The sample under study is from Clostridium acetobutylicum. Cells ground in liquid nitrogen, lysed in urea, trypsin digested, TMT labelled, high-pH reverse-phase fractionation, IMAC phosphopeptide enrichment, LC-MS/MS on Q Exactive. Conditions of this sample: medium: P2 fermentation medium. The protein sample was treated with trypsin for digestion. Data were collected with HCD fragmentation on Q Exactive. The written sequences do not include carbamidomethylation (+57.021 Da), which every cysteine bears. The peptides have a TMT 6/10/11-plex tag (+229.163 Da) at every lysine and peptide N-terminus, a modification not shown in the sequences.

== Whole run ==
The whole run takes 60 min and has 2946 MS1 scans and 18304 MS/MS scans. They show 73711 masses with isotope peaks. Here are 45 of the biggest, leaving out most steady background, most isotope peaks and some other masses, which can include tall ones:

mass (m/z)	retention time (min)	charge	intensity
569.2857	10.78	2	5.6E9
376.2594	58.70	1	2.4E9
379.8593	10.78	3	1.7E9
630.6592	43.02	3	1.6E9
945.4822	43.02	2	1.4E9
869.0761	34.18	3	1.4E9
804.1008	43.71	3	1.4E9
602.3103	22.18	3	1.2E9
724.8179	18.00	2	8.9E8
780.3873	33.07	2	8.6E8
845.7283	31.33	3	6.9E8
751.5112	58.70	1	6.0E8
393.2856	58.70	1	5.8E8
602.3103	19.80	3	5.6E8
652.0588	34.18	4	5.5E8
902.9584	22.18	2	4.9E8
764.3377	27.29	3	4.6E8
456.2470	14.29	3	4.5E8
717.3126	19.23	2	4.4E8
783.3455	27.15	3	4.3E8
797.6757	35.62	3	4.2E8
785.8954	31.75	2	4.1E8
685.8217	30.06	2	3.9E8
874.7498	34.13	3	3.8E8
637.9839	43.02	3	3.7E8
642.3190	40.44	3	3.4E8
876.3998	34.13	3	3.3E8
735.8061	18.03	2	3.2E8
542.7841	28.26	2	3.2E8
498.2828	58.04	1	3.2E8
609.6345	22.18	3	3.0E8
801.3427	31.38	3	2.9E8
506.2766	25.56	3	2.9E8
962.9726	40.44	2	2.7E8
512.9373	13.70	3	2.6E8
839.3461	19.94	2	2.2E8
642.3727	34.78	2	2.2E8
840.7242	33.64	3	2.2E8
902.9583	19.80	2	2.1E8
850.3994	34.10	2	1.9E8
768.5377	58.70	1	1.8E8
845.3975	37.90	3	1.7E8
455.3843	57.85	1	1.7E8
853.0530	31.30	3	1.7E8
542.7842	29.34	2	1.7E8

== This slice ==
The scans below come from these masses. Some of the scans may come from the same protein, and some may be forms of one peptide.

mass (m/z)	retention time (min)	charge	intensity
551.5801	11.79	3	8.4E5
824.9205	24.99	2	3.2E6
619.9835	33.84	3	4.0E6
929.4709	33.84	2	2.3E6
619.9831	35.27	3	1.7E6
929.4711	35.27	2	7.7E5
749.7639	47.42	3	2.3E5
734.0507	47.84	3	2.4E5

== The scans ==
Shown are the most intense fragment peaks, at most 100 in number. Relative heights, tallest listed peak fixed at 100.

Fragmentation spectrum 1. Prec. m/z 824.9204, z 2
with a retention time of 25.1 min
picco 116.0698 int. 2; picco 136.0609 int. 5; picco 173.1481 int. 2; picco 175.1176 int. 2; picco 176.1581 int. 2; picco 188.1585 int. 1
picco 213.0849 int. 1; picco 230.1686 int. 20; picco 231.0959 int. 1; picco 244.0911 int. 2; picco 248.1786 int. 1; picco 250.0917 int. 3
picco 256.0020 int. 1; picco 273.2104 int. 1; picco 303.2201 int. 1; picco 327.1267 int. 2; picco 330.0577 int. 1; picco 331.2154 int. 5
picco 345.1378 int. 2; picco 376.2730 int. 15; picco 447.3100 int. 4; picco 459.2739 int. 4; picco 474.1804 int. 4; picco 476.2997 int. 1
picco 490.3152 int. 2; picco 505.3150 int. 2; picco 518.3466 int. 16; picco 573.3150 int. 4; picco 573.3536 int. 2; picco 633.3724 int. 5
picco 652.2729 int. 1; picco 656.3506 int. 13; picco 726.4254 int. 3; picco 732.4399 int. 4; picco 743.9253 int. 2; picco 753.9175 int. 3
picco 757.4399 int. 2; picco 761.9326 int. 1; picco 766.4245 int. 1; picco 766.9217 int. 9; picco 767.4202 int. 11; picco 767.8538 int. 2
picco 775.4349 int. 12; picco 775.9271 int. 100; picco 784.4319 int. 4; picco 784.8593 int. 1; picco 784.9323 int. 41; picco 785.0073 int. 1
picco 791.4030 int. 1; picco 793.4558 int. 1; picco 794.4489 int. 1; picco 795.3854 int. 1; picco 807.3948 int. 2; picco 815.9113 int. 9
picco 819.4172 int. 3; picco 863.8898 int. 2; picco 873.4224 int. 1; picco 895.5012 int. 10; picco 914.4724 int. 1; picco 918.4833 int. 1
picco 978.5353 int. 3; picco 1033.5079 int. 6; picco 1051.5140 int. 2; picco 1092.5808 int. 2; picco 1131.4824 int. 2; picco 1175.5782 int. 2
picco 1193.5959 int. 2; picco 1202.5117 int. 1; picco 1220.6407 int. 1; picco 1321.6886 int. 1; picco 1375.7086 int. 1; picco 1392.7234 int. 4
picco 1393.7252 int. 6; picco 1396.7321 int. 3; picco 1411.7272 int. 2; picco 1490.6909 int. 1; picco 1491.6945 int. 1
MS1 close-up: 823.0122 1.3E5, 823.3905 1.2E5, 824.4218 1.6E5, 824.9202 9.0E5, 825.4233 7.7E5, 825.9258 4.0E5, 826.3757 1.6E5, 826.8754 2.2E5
Peptide candidates:
  TQNT(+79.97)YVDAAK | 99%
From: Toxic anion resistance protein, TELA family, YCEH B.subtilis ortholog (CA_C2994, Q97EW2)
Interpreted peaks: 230.1686 cleaved tag, 303.2201 a(1), 331.2154 b(1), 376.2730 y(1), 447.3100 y(2), 459.2739 b(2), 518.3466 y(3), 573.3150 b(3), 633.3724 y(4), 656.3506 b(4)-98, 732.4399 y(5), 775.9271 p-98^2+, 815.9113 p-18^2+, 819.4172 b(5)-98, 895.5012 y(6), 918.4833 b(6)-98, 978.5353 y(7)-98, 1033.5079 b(7)-98, 1092.5808 y(8)-98, 1131.4824 b(7), 1175.5782 b(9)-98, 1202.5117 b(8), 1220.6407 y(9)-98

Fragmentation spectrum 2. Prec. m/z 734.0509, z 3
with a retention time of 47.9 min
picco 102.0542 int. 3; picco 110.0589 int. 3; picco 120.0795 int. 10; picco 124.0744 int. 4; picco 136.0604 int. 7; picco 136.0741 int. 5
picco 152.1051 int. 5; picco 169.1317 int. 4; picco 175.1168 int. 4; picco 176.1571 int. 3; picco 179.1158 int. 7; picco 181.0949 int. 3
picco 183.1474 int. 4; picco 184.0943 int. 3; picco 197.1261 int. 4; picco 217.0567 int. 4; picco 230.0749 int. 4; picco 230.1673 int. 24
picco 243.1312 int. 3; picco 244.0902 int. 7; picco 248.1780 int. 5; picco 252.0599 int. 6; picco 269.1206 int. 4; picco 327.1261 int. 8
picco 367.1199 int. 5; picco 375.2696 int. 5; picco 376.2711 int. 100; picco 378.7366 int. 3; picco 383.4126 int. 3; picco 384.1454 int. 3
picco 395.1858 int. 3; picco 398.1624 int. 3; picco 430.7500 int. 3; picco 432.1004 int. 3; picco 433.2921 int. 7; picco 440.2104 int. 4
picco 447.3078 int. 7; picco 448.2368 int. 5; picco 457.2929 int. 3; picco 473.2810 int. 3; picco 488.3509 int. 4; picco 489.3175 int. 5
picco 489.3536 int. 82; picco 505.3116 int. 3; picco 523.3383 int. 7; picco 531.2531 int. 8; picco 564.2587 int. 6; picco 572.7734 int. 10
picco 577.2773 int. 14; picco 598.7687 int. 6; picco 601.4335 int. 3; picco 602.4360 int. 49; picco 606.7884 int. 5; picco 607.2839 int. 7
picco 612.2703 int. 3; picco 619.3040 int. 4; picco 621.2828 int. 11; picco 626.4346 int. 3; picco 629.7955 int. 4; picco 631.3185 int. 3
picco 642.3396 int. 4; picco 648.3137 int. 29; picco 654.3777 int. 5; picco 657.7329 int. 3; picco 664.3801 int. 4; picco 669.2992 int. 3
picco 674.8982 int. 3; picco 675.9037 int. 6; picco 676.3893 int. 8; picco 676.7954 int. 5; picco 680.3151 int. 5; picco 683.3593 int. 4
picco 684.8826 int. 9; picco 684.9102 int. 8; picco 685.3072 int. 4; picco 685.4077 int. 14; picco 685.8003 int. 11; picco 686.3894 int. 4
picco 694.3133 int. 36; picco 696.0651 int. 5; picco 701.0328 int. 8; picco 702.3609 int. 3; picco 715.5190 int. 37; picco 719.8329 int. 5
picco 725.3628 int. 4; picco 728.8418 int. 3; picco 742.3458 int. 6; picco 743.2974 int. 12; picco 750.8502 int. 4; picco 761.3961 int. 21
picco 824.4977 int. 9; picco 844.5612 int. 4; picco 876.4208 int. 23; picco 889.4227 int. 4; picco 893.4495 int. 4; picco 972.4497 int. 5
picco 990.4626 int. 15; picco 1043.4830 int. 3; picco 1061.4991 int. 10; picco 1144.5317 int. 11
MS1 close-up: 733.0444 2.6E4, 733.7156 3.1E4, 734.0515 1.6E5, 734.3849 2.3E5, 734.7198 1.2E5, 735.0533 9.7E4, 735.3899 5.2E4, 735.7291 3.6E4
Peptide candidates:
  SMEALDNAT(+79.97)NELLIK | 99%
From: Toxic anion resistance protein, TELA family, YCEH B.subtilis ortholog (CA_C2994, Q97EW2)
Interpreted peaks: 102.0542 immonium E, 230.0749 DN internal, 230.1673 cleaved tag, 243.1312 EL internal, 244.0902 NE internal, 376.2711 y(1), 448.2368 b(2), 489.3536 y(2), 577.2773 b(3), 602.4360 y(3), 648.3137 b(4), 715.5190 y(4), 761.3961 b(5), 844.5612 y(5), 876.4208 b(6), 972.4497 b(7)-18, 990.4626 b(7), 1043.4830 b(8)-18, 1061.4991 b(8), 1144.5317 b(9)-98

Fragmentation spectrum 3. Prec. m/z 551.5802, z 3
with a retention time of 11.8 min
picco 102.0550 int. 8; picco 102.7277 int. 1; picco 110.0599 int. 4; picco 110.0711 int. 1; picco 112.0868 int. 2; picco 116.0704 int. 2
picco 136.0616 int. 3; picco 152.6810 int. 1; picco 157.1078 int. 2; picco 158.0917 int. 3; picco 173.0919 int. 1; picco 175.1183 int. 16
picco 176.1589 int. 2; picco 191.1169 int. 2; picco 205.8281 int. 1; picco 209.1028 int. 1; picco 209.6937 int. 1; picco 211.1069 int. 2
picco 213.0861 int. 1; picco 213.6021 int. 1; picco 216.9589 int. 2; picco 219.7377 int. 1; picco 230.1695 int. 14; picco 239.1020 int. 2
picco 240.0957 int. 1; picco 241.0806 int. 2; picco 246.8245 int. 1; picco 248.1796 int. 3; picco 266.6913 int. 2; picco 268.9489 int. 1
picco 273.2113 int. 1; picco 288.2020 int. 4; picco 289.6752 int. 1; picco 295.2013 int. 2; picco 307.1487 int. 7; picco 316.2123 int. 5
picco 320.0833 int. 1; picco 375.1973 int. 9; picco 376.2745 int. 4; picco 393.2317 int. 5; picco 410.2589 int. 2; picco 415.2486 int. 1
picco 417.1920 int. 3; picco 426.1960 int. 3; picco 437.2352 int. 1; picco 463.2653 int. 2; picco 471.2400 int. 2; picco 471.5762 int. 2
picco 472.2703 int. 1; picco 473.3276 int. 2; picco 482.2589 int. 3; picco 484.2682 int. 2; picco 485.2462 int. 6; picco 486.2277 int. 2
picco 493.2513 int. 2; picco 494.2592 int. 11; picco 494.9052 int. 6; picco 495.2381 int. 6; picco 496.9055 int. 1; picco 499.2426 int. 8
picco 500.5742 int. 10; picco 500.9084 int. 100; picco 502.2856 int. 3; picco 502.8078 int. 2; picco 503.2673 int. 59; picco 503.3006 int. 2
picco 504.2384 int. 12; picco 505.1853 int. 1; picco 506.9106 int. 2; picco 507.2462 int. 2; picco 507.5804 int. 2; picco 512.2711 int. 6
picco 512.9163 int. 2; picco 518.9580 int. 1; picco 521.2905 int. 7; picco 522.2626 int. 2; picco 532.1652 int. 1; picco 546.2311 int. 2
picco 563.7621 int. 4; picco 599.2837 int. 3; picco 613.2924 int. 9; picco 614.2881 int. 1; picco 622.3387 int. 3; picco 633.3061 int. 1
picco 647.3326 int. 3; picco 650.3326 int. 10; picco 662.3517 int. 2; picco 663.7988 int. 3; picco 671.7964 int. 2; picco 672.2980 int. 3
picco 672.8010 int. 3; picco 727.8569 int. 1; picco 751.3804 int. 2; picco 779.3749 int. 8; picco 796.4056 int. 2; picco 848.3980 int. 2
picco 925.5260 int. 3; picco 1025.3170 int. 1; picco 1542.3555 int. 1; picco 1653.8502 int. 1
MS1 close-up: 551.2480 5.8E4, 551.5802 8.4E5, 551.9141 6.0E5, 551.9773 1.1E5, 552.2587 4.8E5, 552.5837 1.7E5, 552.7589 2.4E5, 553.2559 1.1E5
Peptide candidates: no confident match

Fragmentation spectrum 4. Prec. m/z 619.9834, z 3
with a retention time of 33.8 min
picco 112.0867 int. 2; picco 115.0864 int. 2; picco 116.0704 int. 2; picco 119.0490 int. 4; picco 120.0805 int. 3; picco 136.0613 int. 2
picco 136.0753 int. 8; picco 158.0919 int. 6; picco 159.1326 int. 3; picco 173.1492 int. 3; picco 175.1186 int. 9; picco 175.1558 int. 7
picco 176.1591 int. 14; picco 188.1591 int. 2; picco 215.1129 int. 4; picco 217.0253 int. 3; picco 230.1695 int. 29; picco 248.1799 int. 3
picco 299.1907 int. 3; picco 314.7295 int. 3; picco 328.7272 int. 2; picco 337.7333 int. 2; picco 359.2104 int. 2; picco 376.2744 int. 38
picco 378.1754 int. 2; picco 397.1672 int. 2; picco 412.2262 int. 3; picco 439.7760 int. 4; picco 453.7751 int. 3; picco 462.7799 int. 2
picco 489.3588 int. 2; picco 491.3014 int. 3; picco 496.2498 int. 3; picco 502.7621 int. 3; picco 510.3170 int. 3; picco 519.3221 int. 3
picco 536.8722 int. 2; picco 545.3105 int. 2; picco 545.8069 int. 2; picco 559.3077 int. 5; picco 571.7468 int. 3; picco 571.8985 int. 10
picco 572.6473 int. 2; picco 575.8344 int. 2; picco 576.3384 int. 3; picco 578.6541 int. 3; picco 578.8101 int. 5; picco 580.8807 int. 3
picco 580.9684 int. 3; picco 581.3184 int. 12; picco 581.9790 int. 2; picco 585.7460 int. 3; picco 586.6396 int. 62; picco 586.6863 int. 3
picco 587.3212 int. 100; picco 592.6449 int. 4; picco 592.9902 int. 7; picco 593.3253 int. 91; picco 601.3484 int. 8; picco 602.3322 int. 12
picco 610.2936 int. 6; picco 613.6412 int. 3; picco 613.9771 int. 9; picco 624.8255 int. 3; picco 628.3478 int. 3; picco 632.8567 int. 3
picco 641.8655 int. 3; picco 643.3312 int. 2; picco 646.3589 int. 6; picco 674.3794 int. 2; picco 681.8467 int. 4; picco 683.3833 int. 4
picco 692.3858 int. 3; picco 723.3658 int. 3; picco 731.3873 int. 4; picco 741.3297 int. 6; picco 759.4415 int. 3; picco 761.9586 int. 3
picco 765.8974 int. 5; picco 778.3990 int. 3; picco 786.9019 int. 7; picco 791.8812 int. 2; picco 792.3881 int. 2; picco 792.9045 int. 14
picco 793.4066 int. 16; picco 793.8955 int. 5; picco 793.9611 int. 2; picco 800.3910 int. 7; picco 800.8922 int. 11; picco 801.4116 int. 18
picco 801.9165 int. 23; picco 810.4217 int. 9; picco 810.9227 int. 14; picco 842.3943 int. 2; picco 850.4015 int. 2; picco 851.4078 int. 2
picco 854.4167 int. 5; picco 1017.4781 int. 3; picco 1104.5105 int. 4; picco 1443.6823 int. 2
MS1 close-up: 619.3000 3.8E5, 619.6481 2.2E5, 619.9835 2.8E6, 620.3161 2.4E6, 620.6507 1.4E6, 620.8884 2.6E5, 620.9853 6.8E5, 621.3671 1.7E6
Peptide candidates:
  S(+79.97)KSYLMNTYGR | 99%
From: Acetylornithine aminotransferase (argD, Q97GH9)
Interpreted peaks: 112.0867 immonium R-17, 136.0753 immonium Y, 158.0919 y(1)-17, 175.1186 y(1), 215.1129 y(2)-17, 230.1695 cleaved tag, 328.7272 b(2)-98^2+, 378.1754 y(3)-17, 397.1672 b(1), 412.2262 b(3)-18^2+, 453.7751 b(4)-98^2+, 496.2498 y(4), 502.7621 b(4)^2+, 510.3170 b(5)-98^2+, 559.3077 b(5)^2+, 575.8344 b(6)-98^2+, 576.3384 b(6)-98^2+ 13C, 587.3212 p-98^3+, 610.2936 y(5), 613.9771 p-18^3+, 624.8255 b(6)^2+, 632.8567 b(7)-98^2+, 681.8467 b(7)^2+, 683.3833 b(8)-98^2+, 723.3658 b(8)-18^2+, 731.3873 y(10)^2+, 741.3297 y(6), 854.4167 y(7), 1017.4781 y(8), 1104.5105 y(9)

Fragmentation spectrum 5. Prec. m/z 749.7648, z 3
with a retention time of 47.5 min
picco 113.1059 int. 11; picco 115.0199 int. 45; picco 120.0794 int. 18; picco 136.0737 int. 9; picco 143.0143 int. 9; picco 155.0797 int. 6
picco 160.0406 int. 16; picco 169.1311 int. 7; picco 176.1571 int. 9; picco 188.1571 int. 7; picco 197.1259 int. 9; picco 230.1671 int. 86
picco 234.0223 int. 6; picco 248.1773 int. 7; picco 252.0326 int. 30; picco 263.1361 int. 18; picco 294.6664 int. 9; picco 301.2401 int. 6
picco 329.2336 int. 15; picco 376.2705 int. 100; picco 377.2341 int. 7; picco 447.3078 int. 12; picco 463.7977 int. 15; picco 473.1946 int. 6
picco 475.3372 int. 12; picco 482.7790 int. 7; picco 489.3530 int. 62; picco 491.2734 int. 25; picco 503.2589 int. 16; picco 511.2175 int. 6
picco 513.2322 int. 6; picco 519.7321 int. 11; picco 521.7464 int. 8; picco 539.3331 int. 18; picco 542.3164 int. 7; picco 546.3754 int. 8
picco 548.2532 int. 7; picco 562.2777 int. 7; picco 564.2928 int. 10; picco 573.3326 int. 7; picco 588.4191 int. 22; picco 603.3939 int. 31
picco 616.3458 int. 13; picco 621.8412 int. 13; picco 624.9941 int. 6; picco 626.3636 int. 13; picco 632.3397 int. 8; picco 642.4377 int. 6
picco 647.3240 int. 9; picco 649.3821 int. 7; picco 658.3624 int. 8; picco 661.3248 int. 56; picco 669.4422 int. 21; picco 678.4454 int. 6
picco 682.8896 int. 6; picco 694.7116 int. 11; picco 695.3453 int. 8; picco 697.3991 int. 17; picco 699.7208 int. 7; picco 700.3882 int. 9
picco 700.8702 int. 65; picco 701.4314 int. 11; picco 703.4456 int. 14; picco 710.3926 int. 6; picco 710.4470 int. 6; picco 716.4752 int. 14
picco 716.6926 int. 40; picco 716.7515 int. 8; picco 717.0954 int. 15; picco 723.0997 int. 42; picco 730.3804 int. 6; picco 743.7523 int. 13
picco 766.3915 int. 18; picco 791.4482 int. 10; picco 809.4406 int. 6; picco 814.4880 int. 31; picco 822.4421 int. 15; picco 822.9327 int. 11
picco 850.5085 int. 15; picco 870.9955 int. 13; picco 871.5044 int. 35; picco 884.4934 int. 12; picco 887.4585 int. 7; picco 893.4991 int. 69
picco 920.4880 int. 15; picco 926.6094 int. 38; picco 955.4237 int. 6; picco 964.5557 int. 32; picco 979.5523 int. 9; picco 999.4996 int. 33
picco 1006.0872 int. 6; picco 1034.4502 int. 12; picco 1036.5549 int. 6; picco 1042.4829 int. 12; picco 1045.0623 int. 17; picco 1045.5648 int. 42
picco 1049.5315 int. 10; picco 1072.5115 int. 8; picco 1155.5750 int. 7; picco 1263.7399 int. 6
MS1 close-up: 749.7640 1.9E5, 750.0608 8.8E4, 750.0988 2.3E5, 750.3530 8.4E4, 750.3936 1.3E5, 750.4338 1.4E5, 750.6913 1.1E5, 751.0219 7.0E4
Peptide candidates:
  Y(+79.97)QESFKPLIGAVK | 95%
  YQES(+79.97)FKPLIGAVK | 5%
The site of the modification is ambiguous.
From: Acetylornithine aminotransferase (argD, Q97GH9)
Interpreted peaks for the leading candidate: 120.0794 immonium F, 136.0737 immonium Y, 230.1671 cleaved tag, 376.2705 y(1), 473.1946 b(1), 475.3372 y(2), 546.3754 y(3), 603.3939 y(4), 642.4377 y(8)^2+, 661.3248 b(6)^2+, 716.4752 y(5), 717.0954 p-98^3+, 743.7523 p-18^3+, 766.3915 b(8)^2+, 822.9327 b(9)^2+, 926.6094 y(7)

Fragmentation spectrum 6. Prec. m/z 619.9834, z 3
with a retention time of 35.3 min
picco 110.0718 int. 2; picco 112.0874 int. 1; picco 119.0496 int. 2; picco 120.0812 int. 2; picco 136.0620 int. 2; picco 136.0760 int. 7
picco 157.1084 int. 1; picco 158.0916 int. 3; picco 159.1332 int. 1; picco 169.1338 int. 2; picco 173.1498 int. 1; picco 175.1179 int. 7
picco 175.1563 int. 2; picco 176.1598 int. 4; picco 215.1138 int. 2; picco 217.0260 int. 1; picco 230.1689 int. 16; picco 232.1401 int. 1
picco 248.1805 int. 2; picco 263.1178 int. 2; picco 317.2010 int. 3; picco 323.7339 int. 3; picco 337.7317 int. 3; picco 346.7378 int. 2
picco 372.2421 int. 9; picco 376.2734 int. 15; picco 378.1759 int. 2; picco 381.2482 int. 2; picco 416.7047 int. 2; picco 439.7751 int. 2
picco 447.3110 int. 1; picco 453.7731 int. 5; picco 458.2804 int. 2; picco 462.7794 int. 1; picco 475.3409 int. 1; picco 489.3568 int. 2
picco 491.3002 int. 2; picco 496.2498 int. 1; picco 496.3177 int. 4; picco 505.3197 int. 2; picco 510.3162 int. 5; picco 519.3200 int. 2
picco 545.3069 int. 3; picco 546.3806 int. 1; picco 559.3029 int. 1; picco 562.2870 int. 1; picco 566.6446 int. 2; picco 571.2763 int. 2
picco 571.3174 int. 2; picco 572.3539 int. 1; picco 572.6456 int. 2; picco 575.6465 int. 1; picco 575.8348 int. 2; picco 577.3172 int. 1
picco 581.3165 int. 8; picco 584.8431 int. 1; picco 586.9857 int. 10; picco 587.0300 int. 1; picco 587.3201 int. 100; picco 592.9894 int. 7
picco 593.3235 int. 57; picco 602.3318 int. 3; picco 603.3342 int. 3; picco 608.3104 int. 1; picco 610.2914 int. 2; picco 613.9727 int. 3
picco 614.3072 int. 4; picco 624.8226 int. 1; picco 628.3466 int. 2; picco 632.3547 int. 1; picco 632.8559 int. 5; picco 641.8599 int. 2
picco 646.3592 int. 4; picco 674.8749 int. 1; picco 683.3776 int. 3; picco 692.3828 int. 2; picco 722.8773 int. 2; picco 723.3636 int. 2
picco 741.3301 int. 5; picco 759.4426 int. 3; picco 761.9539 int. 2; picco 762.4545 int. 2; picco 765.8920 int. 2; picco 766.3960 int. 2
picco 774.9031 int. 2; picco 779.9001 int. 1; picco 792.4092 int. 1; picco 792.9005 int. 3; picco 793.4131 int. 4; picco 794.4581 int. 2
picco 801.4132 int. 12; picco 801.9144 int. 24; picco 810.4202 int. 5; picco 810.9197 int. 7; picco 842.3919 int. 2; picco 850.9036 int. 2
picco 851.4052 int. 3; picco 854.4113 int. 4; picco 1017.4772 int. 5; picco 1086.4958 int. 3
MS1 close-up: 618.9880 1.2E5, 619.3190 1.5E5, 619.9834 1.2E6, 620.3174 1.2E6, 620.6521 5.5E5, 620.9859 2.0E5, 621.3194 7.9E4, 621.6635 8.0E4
Same precursor as scan 4. A modification may sit on another residue here, which would move the fragments between the two sites. Recurring here: that scan's b(5)^2+, b(6)^2+, y(1), y(4), y(5), y(6), y(7) and y(8).
Peptide candidates:
  SKS(+79.97)YLMNTYGR | 98%
From: Acetylornithine aminotransferase (argD, Q97GH9)
Interpreted peaks: 112.0874 immonium R-17, 136.0760 immonium Y, 157.1084 y(1)-18, 158.0916 y(1)-17, 175.1179 y(1), 215.1138 y(2)-17, 230.1689 cleaved tag, 232.1401 y(2), 317.2010 b(1), 337.7317 b(2)^2+, 372.2421 b(3)-98^2+, 378.1759 y(3)-17, 453.7731 b(4)-98^2+, 496.2498 y(4), 510.3162 b(5)-98^2+, 559.3029 b(5)^2+, 575.8348 b(6)-98^2+, 587.3201 p-98^3+, 610.2914 y(5), 613.9727 p-18^3+, 614.3072 p-17^3+, 624.8226 b(6)^2+, 632.8559 b(7)-98^2+, 683.3776 b(8)-98^2+, 723.3636 b(8)-18^2+, 741.3301 y(6), 854.4113 y(7), 1017.4772 y(8), 1086.4958 y(9)-98

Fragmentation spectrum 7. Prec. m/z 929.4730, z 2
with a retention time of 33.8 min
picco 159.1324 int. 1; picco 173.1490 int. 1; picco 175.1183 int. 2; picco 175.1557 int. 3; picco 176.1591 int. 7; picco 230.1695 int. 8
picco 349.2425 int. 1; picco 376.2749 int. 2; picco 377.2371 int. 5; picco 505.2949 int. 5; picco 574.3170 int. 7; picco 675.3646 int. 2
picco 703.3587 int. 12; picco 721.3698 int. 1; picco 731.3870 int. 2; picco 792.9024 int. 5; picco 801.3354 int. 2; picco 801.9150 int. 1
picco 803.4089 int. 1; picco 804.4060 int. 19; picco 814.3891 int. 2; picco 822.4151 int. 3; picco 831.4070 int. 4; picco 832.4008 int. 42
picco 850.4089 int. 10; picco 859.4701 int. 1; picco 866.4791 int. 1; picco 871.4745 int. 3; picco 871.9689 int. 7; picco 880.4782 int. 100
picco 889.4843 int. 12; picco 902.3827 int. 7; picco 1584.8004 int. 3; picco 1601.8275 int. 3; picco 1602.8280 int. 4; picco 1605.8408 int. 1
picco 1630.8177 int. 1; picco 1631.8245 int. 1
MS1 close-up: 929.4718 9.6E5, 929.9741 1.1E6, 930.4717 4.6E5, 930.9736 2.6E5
Peptide candidates:
  S(+79.97)KSYLMNTYGR | 30%
  SKSY(+79.97)LMNTYGR | 15%
  SKSYLMNTY(+79.97)GR | 10%
  none of these | 45%
The site of the modification is ambiguous.
From: Acetylornithine aminotransferase (argD, Q97GH9), if the peptide is right
Interpreted peaks for the leading candidate: 175.1183 y(1), 230.1695 cleaved tag, 731.3870 y(10)^2+, 880.4782 p-98^2+

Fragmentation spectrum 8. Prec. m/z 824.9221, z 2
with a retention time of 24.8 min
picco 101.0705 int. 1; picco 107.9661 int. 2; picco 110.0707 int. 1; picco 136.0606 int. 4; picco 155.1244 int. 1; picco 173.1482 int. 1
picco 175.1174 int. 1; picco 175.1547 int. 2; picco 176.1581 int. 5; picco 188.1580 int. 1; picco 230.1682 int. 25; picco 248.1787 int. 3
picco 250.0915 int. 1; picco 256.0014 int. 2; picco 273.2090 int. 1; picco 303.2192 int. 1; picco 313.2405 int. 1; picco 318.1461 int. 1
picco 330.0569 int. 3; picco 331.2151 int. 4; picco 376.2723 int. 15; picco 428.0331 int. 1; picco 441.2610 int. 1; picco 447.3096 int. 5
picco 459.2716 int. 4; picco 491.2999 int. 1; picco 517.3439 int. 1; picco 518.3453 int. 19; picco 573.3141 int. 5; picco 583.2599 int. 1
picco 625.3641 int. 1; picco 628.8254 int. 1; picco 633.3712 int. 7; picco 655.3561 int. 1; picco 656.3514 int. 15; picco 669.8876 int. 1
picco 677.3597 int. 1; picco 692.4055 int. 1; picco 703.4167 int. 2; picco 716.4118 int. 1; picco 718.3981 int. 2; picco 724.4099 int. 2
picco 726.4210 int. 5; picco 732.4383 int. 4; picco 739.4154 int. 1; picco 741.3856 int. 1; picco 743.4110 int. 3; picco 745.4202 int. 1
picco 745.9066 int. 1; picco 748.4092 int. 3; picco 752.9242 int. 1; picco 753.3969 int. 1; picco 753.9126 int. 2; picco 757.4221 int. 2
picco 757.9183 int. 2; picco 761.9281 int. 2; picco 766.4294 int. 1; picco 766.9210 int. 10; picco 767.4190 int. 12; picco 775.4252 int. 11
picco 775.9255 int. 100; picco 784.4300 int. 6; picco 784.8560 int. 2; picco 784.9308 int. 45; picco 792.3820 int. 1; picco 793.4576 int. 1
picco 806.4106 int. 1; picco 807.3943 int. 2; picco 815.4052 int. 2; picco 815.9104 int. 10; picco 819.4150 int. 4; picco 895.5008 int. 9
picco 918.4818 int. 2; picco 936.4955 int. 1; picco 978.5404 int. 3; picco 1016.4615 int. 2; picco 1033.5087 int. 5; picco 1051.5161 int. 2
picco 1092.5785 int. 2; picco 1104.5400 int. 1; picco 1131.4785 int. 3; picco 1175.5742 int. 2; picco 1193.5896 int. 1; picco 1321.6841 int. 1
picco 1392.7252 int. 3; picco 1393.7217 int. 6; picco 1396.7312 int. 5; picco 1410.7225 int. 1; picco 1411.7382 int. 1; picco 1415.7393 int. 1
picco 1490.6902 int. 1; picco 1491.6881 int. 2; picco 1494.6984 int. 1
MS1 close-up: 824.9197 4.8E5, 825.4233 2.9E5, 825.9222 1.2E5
The same precursor as scan 1 and at about the same time. Shared peaks include scan 1's b(3), b(7), y(1), y(2), y(3), y(4), y(5) and y(6).
Peptide candidates:
  TQNT(+79.97)YVDAAK | 99%
From: Toxic anion resistance protein, TELA family, YCEH B.subtilis ortholog (CA_C2994, Q97EW2)
Interpreted peaks: 101.0705 immonium Q, 230.1682 cleaved tag, 303.2192 a(1), 331.2151 b(1), 376.2723 y(1), 441.2610 b(2)-18, 447.3096 y(2), 459.2716 b(2), 518.3453 y(3), 573.3141 b(3), 633.3712 y(4), 656.3514 b(4)-98, 732.4383 y(5), 775.9255 p-98^2+, 815.9104 p-18^2+, 819.4150 b(5)-98, 895.5008 y(6), 918.4818 b(6)-98, 978.5404 y(7)-98, 1016.4615 b(6), 1033.5087 b(7)-98, 1092.5785 y(8)-98, 1104.5400 b(8)-98, 1131.4785 b(7), 1175.5742 b(9)-98

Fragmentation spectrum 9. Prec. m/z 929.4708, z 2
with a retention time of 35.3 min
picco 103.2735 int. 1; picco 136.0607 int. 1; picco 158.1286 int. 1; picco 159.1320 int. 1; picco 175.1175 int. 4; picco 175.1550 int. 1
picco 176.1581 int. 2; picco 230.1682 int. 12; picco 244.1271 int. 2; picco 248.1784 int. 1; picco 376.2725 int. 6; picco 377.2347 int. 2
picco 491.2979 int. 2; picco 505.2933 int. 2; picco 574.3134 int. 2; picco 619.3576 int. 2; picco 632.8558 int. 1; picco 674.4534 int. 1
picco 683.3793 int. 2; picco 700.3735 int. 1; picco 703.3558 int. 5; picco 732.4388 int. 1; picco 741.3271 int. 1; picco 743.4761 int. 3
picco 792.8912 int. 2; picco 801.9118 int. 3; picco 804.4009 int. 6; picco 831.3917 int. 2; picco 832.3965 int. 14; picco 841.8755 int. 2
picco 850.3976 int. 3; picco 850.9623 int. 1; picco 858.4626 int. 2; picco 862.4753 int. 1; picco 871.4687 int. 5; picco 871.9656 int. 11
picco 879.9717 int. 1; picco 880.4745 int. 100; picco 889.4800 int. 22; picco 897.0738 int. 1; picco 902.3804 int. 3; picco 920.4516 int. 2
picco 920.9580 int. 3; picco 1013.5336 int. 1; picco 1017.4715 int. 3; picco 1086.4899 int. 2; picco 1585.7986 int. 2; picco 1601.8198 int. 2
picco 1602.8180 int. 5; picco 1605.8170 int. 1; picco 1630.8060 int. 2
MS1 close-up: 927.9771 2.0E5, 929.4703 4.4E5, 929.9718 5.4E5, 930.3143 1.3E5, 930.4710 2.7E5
The same neutral mass as scan 4, in a different charge state, but 2 min later. A modification may sit on another residue here, which would move the fragments between the two sites. Shared peaks include that scan's y(1), y(6) and y(8).
Peptide candidates:
  SKS(+79.97)YLMNTYGR | 95%
From: Acetylornithine aminotransferase (argD, Q97GH9)
Interpreted peaks: 175.1175 y(1), 230.1682 cleaved tag, 632.8558 b(7)-98^2+, 674.4534 b(2), 683.3793 b(8)-98^2+, 741.3271 y(6), 743.4761 b(3)-98, 880.4745 p-98^2+, 920.4516 p-18^2+, 920.9580 p-17^2+, 1017.4715 y(8), 1086.4899 y(9)-98

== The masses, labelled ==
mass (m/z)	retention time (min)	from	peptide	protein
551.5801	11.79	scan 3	unknown	-
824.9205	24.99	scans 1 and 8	TQNT(+79.97)YVDAAK	Toxic anion resistance protein, TELA family, YCEH B.subtilis ortholog (Q97EW2)
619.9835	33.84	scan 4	S(+79.97)KSYLMNTYGR	argD
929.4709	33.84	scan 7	S(+79.97)KSYLMNTYGR (only a guess)	argD, if the peptide is right
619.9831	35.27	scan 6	SKS(+79.97)YLMNTYGR	argD
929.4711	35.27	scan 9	SKS(+79.97)YLMNTYGR	argD
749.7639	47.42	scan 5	Y(+79.97)QESFKPLIGAVK (site uncertain)	argD
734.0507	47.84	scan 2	SMEALDNAT(+79.97)NELLIK	Toxic anion resistance protein, TELA family, YCEH B.subtilis ortholog (Q97EW2)

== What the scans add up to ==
- Scans 1, 2 and 8: 2 peptides of Toxic anion resistance protein, TELA family, YCEH B.subtilis ortholog (CA_C2994, Q97EW2). These scans cover residues 12-21 and 291-305 of its 375 residues.
- Scans 4, 5, 6 and 9: 2 peptides of Acetylornithine aminotransferase (argD, Q97GH9). These scans cover residues 2-12 and 146-158 of its 387 residues. Scan 7 may belong here too.